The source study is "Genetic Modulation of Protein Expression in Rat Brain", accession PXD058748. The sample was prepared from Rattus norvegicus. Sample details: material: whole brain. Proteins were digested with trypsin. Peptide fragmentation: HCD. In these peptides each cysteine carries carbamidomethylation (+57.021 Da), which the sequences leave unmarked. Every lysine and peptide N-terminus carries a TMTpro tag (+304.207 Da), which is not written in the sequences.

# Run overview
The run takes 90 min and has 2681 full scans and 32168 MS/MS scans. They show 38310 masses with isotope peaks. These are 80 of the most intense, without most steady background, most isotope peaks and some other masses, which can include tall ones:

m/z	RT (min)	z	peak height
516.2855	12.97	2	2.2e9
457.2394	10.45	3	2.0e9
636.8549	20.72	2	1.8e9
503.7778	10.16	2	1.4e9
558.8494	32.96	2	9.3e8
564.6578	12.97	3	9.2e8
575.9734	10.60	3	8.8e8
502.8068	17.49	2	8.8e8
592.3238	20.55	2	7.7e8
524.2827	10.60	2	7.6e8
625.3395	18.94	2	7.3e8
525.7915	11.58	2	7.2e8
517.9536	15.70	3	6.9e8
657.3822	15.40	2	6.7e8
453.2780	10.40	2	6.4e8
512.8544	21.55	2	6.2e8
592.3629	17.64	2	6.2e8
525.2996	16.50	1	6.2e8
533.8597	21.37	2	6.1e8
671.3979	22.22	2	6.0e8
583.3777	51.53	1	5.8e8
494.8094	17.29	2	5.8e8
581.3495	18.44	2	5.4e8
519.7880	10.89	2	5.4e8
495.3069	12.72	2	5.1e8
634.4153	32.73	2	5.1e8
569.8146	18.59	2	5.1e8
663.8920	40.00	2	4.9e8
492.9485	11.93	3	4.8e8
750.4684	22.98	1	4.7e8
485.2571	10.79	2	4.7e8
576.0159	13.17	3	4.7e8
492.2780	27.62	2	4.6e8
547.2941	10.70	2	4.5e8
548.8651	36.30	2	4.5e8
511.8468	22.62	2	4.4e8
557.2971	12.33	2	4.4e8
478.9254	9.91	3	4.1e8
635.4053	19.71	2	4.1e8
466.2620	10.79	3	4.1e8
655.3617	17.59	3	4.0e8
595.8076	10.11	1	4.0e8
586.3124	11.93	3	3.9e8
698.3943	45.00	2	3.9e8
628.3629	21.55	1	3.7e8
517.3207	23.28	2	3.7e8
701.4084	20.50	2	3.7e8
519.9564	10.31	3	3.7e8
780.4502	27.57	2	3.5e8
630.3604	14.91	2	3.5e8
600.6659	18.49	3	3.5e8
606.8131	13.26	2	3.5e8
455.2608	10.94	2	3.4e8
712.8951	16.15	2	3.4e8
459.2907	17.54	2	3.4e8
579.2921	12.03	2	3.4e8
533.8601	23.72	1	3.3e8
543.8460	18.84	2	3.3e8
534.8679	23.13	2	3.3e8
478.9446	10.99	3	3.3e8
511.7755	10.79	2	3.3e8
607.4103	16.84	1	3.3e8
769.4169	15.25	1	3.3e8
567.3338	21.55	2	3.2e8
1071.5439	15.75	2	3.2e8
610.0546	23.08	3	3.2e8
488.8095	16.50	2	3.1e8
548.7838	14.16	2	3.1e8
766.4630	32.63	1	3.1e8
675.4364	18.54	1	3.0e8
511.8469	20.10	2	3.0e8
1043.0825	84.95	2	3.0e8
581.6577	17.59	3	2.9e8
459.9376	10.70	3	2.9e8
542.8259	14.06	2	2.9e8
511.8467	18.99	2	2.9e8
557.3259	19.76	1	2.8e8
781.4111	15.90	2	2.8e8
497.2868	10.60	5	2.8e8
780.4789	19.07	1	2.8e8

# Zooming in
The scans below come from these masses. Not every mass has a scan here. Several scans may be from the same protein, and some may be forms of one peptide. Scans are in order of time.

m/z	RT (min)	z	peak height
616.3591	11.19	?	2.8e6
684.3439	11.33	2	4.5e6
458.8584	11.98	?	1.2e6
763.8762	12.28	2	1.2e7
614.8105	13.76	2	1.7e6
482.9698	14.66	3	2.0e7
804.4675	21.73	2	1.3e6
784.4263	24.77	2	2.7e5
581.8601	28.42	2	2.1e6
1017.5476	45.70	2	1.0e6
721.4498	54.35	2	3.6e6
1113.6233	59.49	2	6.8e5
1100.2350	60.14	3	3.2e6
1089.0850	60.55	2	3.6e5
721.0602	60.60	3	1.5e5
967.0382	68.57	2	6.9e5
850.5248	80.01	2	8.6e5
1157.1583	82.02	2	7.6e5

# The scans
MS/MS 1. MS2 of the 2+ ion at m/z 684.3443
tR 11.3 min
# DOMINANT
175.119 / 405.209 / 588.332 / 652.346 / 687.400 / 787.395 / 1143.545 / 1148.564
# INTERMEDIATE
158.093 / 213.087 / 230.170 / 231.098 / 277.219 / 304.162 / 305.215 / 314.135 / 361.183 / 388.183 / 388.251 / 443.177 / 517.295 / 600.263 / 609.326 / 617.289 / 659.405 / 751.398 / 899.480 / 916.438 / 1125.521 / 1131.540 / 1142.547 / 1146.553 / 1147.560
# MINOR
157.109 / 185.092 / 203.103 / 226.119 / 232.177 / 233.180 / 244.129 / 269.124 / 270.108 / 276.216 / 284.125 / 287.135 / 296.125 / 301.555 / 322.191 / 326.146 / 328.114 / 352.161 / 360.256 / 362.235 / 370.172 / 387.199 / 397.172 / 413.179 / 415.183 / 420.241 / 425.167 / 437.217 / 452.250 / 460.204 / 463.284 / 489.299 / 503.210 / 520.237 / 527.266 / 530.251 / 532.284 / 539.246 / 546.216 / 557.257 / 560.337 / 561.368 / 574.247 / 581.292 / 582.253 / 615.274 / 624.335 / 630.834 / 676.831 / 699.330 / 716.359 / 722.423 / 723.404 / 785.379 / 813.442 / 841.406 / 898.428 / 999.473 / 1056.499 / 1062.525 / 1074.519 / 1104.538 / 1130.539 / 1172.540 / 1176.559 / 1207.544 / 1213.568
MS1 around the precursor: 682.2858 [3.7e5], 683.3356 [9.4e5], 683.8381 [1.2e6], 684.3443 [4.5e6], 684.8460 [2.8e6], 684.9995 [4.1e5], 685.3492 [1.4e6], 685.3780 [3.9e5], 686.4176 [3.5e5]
Annotation: 157.11 is y1-H2O, 158.09 is y1-NH3, 175.12 is y1, 287.14 is y2-NH3, 296.13 is int PDT-H2O, 304.16 is y2, 305.22 is tag ion, 314.14 is int PDT, 387.20 is y3-H2O, 388.18 is y3-NH3, 405.21 is y3, 443.18 is int PDTE, 452.25 is b1, 503.21 is y4-NH3, 517.30 is b2-CH4SO, 520.24 is y4, 581.29 is b2, 588.33 is b3-CH4SO, 600.26 is y5-NH3, 617.29 is y5, 624.34 is a3, 652.35 is p-CH4SO++, 687.40 is b4-CH4SO, 699.33 is y6-NH3, 716.36 is y6, 723.40 is a4, 751.40 is b4, 787.40 is y7, 898.43 is y8-H2O, 899.48 is b6-CH4SO, 916.44 is y8
Assignment: M(ox)EAVPDTER
ID confidence: near certain

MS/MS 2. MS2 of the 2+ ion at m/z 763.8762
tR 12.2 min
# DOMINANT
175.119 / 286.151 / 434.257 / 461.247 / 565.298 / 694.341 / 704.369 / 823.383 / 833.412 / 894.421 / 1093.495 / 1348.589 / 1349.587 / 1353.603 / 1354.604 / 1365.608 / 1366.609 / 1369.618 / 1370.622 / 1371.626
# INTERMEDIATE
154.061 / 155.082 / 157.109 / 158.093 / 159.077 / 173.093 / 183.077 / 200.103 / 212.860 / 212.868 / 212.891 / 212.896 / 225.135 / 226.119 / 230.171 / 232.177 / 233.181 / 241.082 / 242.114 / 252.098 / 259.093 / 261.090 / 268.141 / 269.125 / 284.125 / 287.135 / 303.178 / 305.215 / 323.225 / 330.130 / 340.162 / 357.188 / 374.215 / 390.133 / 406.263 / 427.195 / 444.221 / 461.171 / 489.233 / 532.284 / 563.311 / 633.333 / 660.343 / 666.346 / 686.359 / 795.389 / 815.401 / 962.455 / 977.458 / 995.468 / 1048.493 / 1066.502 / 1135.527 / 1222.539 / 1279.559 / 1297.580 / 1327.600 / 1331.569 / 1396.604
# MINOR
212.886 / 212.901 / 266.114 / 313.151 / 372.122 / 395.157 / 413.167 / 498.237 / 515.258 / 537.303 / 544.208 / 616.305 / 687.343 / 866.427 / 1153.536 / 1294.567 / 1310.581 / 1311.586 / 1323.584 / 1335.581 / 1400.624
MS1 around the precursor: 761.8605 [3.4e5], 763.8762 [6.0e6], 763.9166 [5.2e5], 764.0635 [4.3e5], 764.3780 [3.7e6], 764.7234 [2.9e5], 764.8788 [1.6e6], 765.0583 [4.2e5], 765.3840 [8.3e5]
Annotation: 155.08 is int AT-H2O, 157.11 is y1-H2O, 158.09 is y1-NH3, 159.08 is int AS, 173.09 is int AT, 175.12 is y1, 200.10 is int AQ, 241.08 is int EE-H2O, 259.09 is int EE, 261.09 is int ME, 269.13 is int SAQ-H2O, 286.15 is y2-NH3, 287.14 is int SAQ, 303.18 is y2, 305.22 is tag ion, 330.13 is int EEA, 357.19 is y3-NH3, 372.12 is int MEE-H2O, 374.22 is y3, 390.13 is int MEE, 406.26 is a1, 434.26 is b1, 444.22 is y4-NH3, 461.17 is int MEEA, 461.25 is y4, 515.26 is y5-NH3, 532.28 is y5, 537.30 is a2, 565.30 is b2, 616.31 is y6-NH3, 633.33 is y6, 666.35 is a3, 686.36 is y7-H2O, 687.34 is y7-NH3, 694.34 is b3, 704.37 is y7, 795.39 is a4, 815.40 is y8-H2O, 823.38 is b4, 833.41 is y8, 866.43 is a5, 894.42 is b5, 962.46 is y9, 977.46 is b6-H2O, 995.47 is b6, 1048.49 is b7-H2O, 1066.50 is b7, 1093.50 is y10, 1135.53 is b8-H2O, 1153.54 is b8
Assignment: EMEEATASAQR
ID confidence: near certain

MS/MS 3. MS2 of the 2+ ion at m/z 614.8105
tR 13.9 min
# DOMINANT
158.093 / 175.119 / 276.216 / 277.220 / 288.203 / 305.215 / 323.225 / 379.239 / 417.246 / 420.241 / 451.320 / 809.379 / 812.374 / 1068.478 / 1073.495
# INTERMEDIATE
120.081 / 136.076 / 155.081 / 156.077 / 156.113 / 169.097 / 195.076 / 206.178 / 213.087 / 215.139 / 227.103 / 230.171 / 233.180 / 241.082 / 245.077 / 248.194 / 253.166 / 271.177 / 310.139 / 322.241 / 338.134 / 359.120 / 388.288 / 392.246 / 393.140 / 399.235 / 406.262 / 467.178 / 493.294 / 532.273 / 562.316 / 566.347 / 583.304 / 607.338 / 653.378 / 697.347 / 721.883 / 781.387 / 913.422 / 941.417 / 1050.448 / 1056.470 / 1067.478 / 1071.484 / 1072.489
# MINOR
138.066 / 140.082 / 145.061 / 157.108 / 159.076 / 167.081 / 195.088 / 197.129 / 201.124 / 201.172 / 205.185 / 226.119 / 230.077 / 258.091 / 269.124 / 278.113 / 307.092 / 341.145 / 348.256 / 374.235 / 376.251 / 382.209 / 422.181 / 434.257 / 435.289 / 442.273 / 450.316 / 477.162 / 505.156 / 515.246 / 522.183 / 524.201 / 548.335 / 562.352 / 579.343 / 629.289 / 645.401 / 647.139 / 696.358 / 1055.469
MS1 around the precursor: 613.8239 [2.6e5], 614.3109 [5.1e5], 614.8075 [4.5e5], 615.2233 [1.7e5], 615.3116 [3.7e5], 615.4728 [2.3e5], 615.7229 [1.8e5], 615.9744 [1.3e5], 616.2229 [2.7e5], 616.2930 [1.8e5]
Annotation: 136.08 is Y immonium, 157.11 is y1-H2O, 158.09 is y1-NH3, 175.12 is y1, 271.18 is y2-NH3, 288.20 is y2, 305.22 is tag ion, 359.12 is int NDE, 392.25 is a1, 393.14 is int YND, 399.24 is y3-H2O, 417.25 is y3, 420.24 is b1, 515.25 is y4-NH3, 522.18 is int YNDE, 532.27 is y4, 583.30 is b2, 629.29 is y5-NH3, 697.35 is b3, 809.38 is y6, 812.37 is b4, 913.42 is a5, 941.42 is b5
Assignment: DYNDEIR
ID confidence: near certain

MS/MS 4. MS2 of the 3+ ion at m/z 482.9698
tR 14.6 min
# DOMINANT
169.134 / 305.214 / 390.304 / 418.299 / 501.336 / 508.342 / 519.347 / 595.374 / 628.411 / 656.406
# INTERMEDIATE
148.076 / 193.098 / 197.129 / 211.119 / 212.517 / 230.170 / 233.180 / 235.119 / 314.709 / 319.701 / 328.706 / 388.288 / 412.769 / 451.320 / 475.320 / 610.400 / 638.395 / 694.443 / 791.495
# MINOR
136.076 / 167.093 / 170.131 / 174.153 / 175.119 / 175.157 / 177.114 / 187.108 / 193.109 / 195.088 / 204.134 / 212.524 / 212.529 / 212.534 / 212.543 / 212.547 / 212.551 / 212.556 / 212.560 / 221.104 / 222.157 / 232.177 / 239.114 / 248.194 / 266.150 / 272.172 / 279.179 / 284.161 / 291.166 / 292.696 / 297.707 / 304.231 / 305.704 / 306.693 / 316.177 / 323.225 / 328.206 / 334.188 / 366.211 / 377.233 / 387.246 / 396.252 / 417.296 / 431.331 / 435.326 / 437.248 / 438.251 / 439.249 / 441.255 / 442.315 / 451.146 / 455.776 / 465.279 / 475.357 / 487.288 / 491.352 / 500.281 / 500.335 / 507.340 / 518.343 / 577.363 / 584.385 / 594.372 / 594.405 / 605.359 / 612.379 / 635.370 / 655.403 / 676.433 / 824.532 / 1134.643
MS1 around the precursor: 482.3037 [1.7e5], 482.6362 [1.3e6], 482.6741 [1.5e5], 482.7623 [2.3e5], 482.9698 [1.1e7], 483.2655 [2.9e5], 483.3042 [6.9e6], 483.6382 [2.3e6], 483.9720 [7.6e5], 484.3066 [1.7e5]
Annotation: 169.13 is int PV-CO, 187.11 is int VS, 197.13 is int PV, 211.12 is int TH-CO, 221.10 is int TH-H2O, 235.12 is int HP, 239.11 is int TH, 266.15 is int PVS-H2O, 284.16 is int PVS, 305.21 is tag ion, 319.70 is b3-H2O++, 328.71 is b3++, 334.19 is int HPV, 377.23 is b4++, 387.25 is y5-H2O++, 390.30 is a1, 396.25 is y5++, 418.30 is b1, 451.32 is y1, 455.78 is y6-H2O++, 491.35 is a2, 501.34 is b2-H2O, 508.34 is y2, 519.35 is b2, 577.36 is y3-H2O, 595.37 is y3, 628.41 is a3, 638.40 is b3-H2O, 656.41 is b3, 676.43 is y4-H2O, 694.44 is y4, 791.50 is y5
Assignment: ITHPVSGK
ID confidence: near certain

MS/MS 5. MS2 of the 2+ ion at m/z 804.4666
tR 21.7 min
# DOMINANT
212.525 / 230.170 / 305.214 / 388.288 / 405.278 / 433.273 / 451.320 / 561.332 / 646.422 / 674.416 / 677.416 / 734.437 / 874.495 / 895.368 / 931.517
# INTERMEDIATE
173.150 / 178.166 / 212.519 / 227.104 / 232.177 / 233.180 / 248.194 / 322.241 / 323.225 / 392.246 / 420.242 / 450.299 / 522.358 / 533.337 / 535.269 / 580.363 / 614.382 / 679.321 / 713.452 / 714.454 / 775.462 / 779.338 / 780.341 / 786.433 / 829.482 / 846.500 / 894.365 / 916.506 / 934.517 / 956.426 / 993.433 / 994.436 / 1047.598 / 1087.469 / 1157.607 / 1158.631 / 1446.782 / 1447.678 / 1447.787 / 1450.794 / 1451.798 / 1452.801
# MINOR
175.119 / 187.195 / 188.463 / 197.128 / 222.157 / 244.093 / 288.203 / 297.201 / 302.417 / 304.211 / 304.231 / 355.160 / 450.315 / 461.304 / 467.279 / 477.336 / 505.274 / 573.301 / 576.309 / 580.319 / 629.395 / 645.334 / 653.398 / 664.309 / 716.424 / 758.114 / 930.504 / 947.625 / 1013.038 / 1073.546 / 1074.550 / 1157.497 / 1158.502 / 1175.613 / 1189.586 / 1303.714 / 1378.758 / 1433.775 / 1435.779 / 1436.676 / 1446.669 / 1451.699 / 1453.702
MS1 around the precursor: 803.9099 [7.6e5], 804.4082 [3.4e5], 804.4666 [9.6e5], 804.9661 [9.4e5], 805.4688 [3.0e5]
Annotation: 227.10 is int PE, 305.21 is tag ion, 355.16 is int EAGP, 405.28 is a1, 433.27 is b1, 451.32 is y1, 533.34 is a2, 561.33 is b2, 580.36 is y2, 646.42 is a3, 674.42 is b3, 677.42 is y3, 716.42 is y4-H2O, 734.44 is y4, 786.43 is b4-NH3, 846.50 is a5, 874.50 is b5, 916.51 is y6-H2O, 931.52 is b6, 934.52 is y6, 1047.60 is y7, 1157.61 is b8, 1158.63 is y8-NH3
Assignment: QQLEAGPEK
ID confidence: near certain

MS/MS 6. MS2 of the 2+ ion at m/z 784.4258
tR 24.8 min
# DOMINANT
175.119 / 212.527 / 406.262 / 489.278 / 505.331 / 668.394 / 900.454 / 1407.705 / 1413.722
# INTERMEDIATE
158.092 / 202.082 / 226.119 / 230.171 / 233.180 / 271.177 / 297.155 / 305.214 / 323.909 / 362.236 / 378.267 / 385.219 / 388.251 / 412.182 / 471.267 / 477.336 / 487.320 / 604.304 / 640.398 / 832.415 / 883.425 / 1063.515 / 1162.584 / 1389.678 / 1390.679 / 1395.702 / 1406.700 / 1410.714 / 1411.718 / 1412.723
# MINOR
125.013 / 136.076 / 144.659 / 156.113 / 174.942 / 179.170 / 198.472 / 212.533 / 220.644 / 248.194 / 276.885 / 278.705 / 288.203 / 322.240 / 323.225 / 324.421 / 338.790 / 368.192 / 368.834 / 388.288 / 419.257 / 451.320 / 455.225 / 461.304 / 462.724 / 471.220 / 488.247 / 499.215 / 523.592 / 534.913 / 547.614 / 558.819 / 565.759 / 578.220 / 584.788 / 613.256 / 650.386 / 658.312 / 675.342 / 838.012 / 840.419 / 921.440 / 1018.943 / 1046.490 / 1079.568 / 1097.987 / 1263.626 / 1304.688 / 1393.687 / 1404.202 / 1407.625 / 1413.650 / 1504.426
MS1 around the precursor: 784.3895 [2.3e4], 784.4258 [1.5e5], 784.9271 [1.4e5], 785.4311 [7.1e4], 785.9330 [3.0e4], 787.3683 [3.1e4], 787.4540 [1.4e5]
Annotation: 136.08 is Y immonium, 158.09 is y1-NH3, 175.12 is y1, 202.08 is int SN, 226.12 is int PQ, 271.18 is y2-NH3, 288.20 is y2, 297.16 is int PQA, 305.21 is tag ion, 378.27 is a1, 385.22 is y3-NH3, 406.26 is b1, 412.18 is int PQAD, 471.27 is y4-H2O, 477.34 is a2, 487.32 is b2-H2O, 488.25 is int VYPQ, 489.28 is y4, 499.22 is int PQADS, 505.33 is b2, 604.30 is y5, 613.26 is int PQADSN, 640.40 is a3, 650.39 is b3-H2O, 658.31 is y6-NH3, 668.39 is b3, 675.34 is y6, 883.43 is y8-NH3, 900.45 is y8, 1046.49 is y9-NH3, 1063.52 is y9, 1079.57 is b7, 1162.58 is y10, 1263.63 is b9-NH3
Assignment: TVYPQADSNLR
ID confidence: near certain

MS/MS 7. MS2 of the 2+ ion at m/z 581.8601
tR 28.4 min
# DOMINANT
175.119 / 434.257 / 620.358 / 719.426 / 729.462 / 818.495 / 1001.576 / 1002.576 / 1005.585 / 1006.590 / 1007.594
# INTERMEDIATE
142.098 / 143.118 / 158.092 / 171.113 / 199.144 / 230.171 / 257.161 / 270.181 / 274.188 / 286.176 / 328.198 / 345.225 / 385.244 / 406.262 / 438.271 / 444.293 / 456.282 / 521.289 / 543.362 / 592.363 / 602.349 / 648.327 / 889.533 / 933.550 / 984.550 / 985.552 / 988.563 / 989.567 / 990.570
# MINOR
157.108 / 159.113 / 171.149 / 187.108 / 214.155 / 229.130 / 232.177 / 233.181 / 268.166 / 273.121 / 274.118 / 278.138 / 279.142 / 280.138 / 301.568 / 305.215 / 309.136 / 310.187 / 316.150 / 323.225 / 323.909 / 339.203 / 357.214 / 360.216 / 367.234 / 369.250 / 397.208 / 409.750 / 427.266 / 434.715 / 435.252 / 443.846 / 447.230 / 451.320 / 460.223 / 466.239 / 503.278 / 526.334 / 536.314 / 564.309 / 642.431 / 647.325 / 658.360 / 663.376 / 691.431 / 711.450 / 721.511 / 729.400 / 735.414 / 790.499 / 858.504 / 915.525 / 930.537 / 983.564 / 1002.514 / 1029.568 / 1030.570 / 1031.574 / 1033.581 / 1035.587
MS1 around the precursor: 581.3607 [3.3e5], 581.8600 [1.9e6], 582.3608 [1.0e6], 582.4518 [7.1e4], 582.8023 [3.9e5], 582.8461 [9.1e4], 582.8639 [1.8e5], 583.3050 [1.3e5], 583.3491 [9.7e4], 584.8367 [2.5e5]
Annotation: 143.12 is int VA-CO, 157.11 is y1-H2O, 158.09 is y1-NH3, 159.11 is int SV-CO, 171.11 is int VA, 171.15 is int VV-CO, 175.12 is y1, 187.11 is int SV, 199.14 is int VV, 257.16 is y2-NH3, 268.17 is int SVV-H2O, 270.18 is int VVA, 274.19 is y2, 286.18 is int SVV, 305.22 is tag ion, 328.20 is y3-NH3, 345.23 is y3, 369.25 is int VVVA, 385.24 is int SVVV, 406.26 is a1, 427.27 is y4-NH3, 434.26 is b1, 444.29 is y4, 503.28 is b2-H2O, 521.29 is b2, 526.33 is y5-NH3, 543.36 is y5, 592.36 is a3, 602.35 is b3-H2O, 620.36 is b3, 642.43 is y6, 691.43 is a4, 711.45 is y7-H2O, 719.43 is b4, 729.46 is y7, 790.50 is a5, 818.50 is b5, 889.53 is b6
Assignment: ESVVVAVR
ID confidence: near certain

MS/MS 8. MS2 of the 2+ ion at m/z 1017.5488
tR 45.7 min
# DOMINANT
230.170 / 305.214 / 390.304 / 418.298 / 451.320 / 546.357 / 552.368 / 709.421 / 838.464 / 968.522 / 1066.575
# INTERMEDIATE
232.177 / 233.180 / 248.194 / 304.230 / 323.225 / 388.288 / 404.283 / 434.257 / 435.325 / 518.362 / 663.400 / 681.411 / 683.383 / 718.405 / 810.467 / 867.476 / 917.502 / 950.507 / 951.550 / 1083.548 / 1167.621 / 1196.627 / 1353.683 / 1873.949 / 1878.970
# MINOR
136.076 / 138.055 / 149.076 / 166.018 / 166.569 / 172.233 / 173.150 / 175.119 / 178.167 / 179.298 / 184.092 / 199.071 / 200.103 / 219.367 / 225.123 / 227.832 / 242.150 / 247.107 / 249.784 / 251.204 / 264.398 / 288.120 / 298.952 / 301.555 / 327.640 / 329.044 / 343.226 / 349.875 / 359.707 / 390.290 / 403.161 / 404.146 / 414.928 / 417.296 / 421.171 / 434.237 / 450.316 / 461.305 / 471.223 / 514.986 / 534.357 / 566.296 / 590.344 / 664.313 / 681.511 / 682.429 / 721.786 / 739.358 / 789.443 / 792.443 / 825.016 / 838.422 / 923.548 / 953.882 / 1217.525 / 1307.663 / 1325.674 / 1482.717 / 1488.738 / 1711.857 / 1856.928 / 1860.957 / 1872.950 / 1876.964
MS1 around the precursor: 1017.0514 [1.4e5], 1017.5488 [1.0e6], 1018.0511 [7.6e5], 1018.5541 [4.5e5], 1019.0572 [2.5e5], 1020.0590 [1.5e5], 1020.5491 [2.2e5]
Annotation: 136.08 is Y immonium, 288.12 is int TGE, 305.21 is tag ion, 390.30 is a1, 403.16 is int QYE-H2O, 418.30 is b1, 421.17 is int QYE, 451.32 is y1, 518.36 is a2, 534.36 is y2-H2O, 546.36 is b2, 552.37 is y2, 663.40 is y3-H2O, 681.41 is y3, 709.42 is b3, 792.44 is y4-H2O, 810.47 is a4, 838.46 is b4, 867.48 is y5, 923.55 is a5, 950.51 is y6-H2O, 951.55 is b5, 968.52 is y6, 1066.58 is b6, 1083.55 is y7, 1167.62 is b7, 1196.63 is y8, 1307.66 is y9-H2O, 1325.67 is y9, 1353.68 is b9, 1482.72 is b10, 1488.74 is y10
Assignment: LQYEIDTGEETK
ID confidence: near certain

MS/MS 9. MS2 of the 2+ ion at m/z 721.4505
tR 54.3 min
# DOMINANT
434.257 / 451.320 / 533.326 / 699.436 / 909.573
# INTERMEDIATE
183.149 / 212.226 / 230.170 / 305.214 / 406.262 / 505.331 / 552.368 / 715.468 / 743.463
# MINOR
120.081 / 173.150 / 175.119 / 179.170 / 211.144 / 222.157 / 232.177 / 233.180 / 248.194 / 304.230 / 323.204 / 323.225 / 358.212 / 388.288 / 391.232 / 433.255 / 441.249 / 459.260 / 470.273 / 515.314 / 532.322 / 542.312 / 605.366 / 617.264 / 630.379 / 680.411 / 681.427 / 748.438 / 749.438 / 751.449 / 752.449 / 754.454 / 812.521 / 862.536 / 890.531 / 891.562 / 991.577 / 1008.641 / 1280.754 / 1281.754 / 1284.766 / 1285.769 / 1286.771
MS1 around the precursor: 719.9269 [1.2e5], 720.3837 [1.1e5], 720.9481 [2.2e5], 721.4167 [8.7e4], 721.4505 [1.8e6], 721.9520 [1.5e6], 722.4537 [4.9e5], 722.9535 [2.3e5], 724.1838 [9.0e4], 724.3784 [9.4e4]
Annotation: 120.08 is F immonium, 183.15 is int PI-CO, 211.14 is int PI, 305.21 is tag ion, 358.21 is int PIF, 406.26 is a1, 434.26 is b1, 451.32 is y1, 459.26 is int PIFT, 505.33 is a2, 515.31 is b2-H2O, 533.33 is b2, 552.37 is y2, 630.38 is b3, 681.43 is y3-H2O, 699.44 is y3, 715.47 is a4, 743.46 is b4, 812.52 is y4, 862.54 is a5, 890.53 is b5, 891.56 is y5-H2O, 909.57 is y5, 991.58 is b6, 1008.64 is y6
Assignment: EVPIFTK
ID confidence: near certain

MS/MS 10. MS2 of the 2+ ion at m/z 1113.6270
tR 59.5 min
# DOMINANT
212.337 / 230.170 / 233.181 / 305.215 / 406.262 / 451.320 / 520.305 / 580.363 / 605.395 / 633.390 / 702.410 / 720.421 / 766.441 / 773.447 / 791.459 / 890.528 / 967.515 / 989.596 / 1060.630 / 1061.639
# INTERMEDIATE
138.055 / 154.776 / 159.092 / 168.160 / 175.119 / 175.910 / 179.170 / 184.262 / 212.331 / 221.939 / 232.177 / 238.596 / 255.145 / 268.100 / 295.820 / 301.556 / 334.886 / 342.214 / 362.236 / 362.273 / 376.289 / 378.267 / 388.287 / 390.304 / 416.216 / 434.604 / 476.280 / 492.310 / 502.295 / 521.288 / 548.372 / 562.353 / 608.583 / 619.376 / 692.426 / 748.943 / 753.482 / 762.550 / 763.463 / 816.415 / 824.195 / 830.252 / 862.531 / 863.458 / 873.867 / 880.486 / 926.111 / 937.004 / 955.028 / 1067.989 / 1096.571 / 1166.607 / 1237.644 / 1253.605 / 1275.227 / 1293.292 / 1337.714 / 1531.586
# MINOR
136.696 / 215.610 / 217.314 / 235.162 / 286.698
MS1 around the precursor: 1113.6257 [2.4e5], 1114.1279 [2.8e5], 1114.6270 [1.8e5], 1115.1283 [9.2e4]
Annotation: 159.09 is W immonium, 305.22 is tag ion, 378.27 is a1, 406.26 is b1, 451.32 is y1, 492.31 is a2, 502.30 is b2-H2O, 520.31 is b2, 562.35 is y2-H2O, 580.36 is y2, 605.40 is a3, 633.39 is b3, 692.43 is a4, 702.41 is b4-H2O, 720.42 is b4, 763.46 is a5, 766.44 is y3, 773.45 is b5-H2O, 791.46 is b5, 862.53 is a6, 863.46 is y4-NH3, 880.49 is y4, 890.53 is b6, 967.52 is y5, 989.60 is b7, 1060.63 is b8, 1061.64 is b8 isotope, 1166.61 is y7, 1237.64 is y8
Assignment: TNLSAVVAAQSNWEK
ID confidence: near certain

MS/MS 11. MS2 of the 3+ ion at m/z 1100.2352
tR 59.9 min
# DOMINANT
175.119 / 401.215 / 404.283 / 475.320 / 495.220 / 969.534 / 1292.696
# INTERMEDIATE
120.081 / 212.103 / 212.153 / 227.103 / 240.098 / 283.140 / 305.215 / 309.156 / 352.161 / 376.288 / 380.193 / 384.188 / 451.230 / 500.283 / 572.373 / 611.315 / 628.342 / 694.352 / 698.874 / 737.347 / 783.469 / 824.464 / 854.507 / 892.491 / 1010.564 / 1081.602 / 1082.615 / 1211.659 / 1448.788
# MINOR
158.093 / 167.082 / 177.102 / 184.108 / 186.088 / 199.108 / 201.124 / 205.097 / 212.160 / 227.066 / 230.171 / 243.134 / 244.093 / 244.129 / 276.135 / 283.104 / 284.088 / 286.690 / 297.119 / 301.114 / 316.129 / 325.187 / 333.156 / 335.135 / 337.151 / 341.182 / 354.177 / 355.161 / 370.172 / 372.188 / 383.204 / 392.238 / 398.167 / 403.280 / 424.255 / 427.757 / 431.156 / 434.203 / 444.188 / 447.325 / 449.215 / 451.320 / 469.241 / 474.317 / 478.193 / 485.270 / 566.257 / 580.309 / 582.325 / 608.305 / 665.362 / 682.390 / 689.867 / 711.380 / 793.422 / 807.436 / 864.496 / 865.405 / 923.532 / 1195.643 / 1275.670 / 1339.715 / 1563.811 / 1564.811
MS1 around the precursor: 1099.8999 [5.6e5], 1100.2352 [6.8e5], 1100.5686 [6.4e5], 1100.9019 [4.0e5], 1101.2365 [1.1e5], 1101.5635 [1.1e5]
Annotation: 120.08 is F immonium, 158.09 is y1-NH3, 175.12 is y1, 177.10 is int GF-CO, 184.11 is int PN-CO, 186.09 is int NA, 199.11 is int PE-CO, 205.10 is int GF, 212.10 is int PN, 227.10 is int PE, 243.13 is int LE, 244.09 is int QD, 276.14 is int FQ, 283.14 is int PNA, 301.11 is int NAD, 305.22 is tag ion, 309.16 is int PPN, 325.19 is int QVP, 333.16 is int QGF, 370.17 is int PNAS, 372.19 is int NASV, 376.29 is a1, 380.19 is int APPN, 383.20 is y3-H2O, 384.19 is y3-NH3, 398.17 is int PNAD, 401.22 is y3, 404.28 is b1, 447.33 is a2, 469.24 is int PNASV, 475.32 is b2, 495.22 is int PPNAD, 500.28 is y4, 572.37 is b3, 582.33 is int PNASVI, 608.31 is int PPNADL, 611.32 is y5-NH3, 628.34 is y5, 711.38 is y6-CH4SO, 783.47 is b5, 824.46 is y7-CH4SO, 854.51 is b6, 923.53 is y8-CH4SO, 969.53 is b7, 1010.56 is y9-CH4SO, 1081.60 is y10-CH4SO, 1082.62 is b8, 1195.64 is y11-CH4SO, 1211.66 is b9, 1292.70 is y12-CH4SO, 1339.72 is b10, 1448.79 is y14-CH4SO, 1563.81 is y15-CH4SO, 1564.81 is y15-CH4SO isotope
Assignment: VAPPNADLEQGFQDGVPNASVIM(ox)QVPER
ID confidence: very likely

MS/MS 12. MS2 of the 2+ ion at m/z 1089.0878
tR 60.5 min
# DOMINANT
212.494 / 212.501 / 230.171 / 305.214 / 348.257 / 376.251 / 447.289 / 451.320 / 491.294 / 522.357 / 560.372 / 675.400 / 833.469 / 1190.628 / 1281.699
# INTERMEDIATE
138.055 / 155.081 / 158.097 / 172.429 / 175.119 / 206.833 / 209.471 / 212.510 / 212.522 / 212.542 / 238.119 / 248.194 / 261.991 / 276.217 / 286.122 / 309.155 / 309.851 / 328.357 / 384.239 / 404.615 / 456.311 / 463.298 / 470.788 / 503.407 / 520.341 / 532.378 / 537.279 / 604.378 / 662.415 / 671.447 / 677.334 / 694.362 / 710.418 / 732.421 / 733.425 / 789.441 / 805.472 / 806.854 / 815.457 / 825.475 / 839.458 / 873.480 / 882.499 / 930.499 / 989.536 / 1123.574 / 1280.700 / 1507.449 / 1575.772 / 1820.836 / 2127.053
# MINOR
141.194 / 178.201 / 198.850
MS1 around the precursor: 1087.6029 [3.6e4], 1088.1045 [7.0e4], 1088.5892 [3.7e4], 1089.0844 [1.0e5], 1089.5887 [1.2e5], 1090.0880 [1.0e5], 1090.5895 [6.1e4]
Annotation: 155.08 is int PG, 305.21 is tag ion, 348.26 is a1, 376.25 is b1, 447.29 is b2, 451.32 is y1, 522.36 is y2, 532.38 is a3, 560.37 is b3, 675.40 is b4, 710.42 is y4, 732.42 is b5, 805.47 is a6, 815.46 is b6-H2O, 833.47 is b6, 873.48 is y5, 930.50 is y6, 1190.63 is y8, 1280.70 is y10-CH4SO
Assignment: AALDGTPGM(ox)IGYGMAK
ID confidence: near certain

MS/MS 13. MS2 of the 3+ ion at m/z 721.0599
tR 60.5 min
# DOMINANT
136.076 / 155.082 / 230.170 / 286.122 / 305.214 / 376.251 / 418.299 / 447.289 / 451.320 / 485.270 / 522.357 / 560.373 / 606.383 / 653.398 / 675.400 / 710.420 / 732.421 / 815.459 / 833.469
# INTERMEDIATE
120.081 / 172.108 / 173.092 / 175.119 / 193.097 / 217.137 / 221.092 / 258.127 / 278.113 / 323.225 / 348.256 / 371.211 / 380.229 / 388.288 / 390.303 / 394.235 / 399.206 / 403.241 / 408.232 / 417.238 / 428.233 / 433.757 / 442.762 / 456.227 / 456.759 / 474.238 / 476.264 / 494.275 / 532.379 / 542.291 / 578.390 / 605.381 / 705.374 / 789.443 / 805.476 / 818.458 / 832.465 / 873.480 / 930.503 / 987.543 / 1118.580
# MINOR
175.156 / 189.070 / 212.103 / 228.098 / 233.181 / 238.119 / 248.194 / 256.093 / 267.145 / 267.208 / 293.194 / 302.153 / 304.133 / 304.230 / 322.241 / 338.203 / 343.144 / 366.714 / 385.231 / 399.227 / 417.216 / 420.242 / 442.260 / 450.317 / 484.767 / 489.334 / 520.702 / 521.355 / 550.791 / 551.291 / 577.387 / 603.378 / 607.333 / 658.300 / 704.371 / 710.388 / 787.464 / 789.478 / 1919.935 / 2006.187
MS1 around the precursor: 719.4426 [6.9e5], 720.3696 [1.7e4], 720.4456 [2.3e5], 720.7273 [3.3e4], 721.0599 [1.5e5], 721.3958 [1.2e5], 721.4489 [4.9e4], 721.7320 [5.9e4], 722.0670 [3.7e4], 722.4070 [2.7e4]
Relative to scan 12, this peptide measures about 16.00 Da lighter. Recurring here: that scan's b4, b5, b6, y1, y2, y4, y5 and y6.
Annotation: 136.08 is Y immonium, 155.08 is int PG, 189.07 is int GM, 193.10 is int GY-CO, 221.09 is int GY, 278.11 is int GYG, 286.12 is int PGM, 302.15 is int GMI, 305.21 is tag ion, 348.26 is a1, 376.25 is b1, 399.21 is int PGMI, 447.29 is b2, 451.32 is y1, 456.23 is int PGMIG, 522.36 is y2, 532.38 is a3, 560.37 is b3, 653.40 is y3, 675.40 is b4, 710.42 is y4, 732.42 is b5, 805.48 is a6, 815.46 is b6-H2O, 833.47 is b6, 873.48 is y5, 930.50 is y6, 987.54 is b8, 1118.58 is b9
Assignment: AALDGTPGMIGYGMAK
ID confidence: near certain

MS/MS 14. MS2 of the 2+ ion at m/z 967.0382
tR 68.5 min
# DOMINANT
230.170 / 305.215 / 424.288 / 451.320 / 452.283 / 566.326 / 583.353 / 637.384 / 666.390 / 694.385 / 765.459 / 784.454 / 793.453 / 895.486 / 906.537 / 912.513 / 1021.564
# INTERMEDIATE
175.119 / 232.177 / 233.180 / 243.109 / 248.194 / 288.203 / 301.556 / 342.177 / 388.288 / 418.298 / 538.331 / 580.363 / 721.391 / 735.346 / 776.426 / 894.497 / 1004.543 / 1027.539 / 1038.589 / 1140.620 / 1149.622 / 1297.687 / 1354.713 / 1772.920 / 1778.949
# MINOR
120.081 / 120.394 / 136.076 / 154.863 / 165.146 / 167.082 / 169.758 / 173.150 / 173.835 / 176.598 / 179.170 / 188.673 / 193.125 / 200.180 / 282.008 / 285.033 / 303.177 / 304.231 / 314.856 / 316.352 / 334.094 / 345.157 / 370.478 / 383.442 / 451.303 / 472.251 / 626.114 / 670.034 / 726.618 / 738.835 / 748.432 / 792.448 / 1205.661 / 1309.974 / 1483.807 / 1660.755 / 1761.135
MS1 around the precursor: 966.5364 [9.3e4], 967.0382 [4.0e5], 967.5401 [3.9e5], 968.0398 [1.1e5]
Annotation: 120.08 is F immonium, 243.11 is int NQ, 305.22 is tag ion, 342.18 is int NQV, 424.29 is a1, 451.32 is y1, 452.28 is b1, 538.33 is a2, 566.33 is b2, 580.36 is y2, 637.38 is y3, 666.39 is a3, 694.39 is b3, 765.46 is a4, 776.43 is b4-NH3, 784.45 is y4, 793.45 is b4, 894.50 is y5-H2O, 895.49 is y5-NH3, 906.54 is b5, 912.51 is y5, 1004.54 is b6-NH3, 1021.56 is b6, 1027.54 is y6, 1140.62 is y7, 1149.62 is b7
Assignment: FNQVLDQFGEK
ID confidence: near certain

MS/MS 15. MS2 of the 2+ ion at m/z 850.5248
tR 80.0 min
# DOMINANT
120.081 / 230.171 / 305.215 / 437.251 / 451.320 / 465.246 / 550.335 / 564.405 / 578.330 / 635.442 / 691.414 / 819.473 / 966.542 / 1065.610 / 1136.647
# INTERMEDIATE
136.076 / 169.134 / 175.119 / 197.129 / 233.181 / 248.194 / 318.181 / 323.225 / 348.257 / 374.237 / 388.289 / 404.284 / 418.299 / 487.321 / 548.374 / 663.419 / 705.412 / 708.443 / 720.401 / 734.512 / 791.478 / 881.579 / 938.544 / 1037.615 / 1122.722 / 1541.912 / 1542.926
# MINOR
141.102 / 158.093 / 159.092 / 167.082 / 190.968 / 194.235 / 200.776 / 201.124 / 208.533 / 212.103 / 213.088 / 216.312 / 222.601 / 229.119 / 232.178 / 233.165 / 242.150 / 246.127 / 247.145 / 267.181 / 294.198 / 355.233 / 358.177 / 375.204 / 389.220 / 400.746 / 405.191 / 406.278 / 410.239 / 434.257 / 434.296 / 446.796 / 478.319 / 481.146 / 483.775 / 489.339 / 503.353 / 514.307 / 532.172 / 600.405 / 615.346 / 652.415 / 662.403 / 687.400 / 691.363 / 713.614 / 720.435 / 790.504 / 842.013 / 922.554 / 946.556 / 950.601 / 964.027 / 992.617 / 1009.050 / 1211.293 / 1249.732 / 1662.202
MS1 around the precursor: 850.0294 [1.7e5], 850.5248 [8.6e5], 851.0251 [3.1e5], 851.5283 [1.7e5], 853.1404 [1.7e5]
Annotation: 120.08 is F immonium, 242.15 is int LQ, 247.15 is int FV, 305.22 is tag ion, 318.18 is int FVA, 355.23 is int ILQ, 375.20 is int QFV, 389.22 is int LQF, 434.30 is y1-NH3, 437.25 is a1, 451.32 is y1, 465.25 is b1, 550.34 is a2, 564.41 is y2, 578.33 is b2, 635.44 is y3, 663.42 is a3, 691.41 is b3, 734.51 is y4, 791.48 is a4, 819.47 is b4, 842.01 is p-NH3++, 881.58 is y5, 938.54 is a5, 966.54 is b5, 992.62 is y6-NH3, 1037.62 is a6, 1065.61 is b6, 1122.72 is y7, 1136.65 is b7, 1249.73 is b8
Assignment: CILQFVAIK
ID confidence: near certain

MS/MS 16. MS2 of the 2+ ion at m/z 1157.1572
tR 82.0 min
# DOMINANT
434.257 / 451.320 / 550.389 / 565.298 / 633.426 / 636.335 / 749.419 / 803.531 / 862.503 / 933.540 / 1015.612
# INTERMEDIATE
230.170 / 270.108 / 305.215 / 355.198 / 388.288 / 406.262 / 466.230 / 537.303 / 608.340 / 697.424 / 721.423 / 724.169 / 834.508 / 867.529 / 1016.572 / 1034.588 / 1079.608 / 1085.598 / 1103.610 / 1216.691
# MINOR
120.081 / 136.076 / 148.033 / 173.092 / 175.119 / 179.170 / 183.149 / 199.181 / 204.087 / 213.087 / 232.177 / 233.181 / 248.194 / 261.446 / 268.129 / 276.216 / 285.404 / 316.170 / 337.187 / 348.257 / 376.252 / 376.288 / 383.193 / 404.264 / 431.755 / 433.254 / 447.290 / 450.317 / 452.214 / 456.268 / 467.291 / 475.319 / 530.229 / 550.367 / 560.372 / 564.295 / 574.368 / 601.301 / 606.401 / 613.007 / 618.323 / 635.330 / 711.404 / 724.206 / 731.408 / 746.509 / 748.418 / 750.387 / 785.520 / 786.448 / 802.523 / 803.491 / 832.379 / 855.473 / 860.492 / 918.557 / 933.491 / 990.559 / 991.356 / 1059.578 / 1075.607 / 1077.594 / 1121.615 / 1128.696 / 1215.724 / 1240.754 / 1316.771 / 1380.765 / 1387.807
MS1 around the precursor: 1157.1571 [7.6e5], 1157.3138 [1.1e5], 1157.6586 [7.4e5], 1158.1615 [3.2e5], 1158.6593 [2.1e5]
Annotation: 173.09 is int AT, 213.09 is int PD, 270.11 is int PDG, 305.22 is tag ion, 316.17 is int MAL, 383.19 is int LPDG, 406.26 is a1, 434.26 is b1, 451.32 is y1, 530.23 is int PDGIM(ox), 537.30 is a2, 550.39 is y2, 565.30 is b2, 608.34 is a3, 618.32 is b3-H2O, 633.43 is y3-CH4SO, 636.34 is b3, 697.42 is y3, 721.42 is a4, 731.41 is b4-H2O, 746.51 is y4-CH4SO, 749.42 is b4, 803.53 is y5-CH4SO, 834.51 is a5, 862.50 is b5, 867.53 is y5, 918.56 is y6-CH4SO, 933.54 is b6, 1015.61 is y7-CH4SO, 1016.57 is b7-H2O, 1034.59 is b7, 1079.61 is y7, 1103.61 is b8-H2O, 1121.62 is b8, 1128.70 is y8-CH4SO, 1215.72 is y9-CH4SO, 1216.69 is b9-H2O, 1316.77 is y10-CH4SO, 1380.77 is y10, 1387.81 is y11-CH4SO
Assignment: EMALLATSLPDGIM(ox)VK
ID confidence: near certain

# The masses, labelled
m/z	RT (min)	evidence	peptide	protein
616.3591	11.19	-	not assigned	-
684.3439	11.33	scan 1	M(ox)EAVPDTER	Ube2o
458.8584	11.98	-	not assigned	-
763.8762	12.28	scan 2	EMEEATASAQR	Vps18
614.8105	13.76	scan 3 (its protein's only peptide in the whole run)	DYNDEIR	Khdrbs3 (or a close relative) (rests on one peptide)
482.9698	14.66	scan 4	ITHPVSGK	Nudt9
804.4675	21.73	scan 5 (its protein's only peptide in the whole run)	QQLEAGPEK	Rasgef1a (rests on one peptide)
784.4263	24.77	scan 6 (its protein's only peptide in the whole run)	TVYPQADSNLR	Nup133 (rests on one peptide)
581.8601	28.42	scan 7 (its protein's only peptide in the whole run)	ESVVVAVR	Daglb (rests on one peptide)
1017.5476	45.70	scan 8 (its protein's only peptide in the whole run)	LQYEIDTGEETK	Hspa14 (rests on one peptide)
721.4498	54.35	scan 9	EVPIFTK	Vps18
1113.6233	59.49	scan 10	TNLSAVVAAQSNWEK	Signal recognition particle subunit SRP72 (A6JCW4)
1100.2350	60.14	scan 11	VAPPNADLEQGFQDGVPNASVIM(ox)QVPER	Mff
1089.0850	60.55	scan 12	AALDGTPGM(ox)IGYGMAK	Qdpr
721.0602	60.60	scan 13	AALDGTPGMIGYGMAK	Qdpr
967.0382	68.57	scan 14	FNQVLDQFGEK	Psmd3
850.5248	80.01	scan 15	CILQFVAIK	Nudt9
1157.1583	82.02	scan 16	EMALLATSLPDGIM(ox)VK	Ube2o

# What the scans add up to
- Scans 1 and 16: 2 peptides of (E3-independent) E2 ubiquitin-conjugating enzyme (Ube2o, A0A8I6A0W6). These scans cover residues 879-887 and 961-976 of its 1291 residues.
- Scans 2 and 9: 2 peptides of Vacuolar protein sorting-associated protein 18 homolog (Vps18, F7F0E9). These scans cover residues 40-46 and 822-832 of its 973 residues.
- Scans 4 and 15: 2 peptides of ADP-ribose pyrophosphatase, mitochondrial (Nudt9, Q5XIG0). These scans cover residues 187-203 of its 350 residues.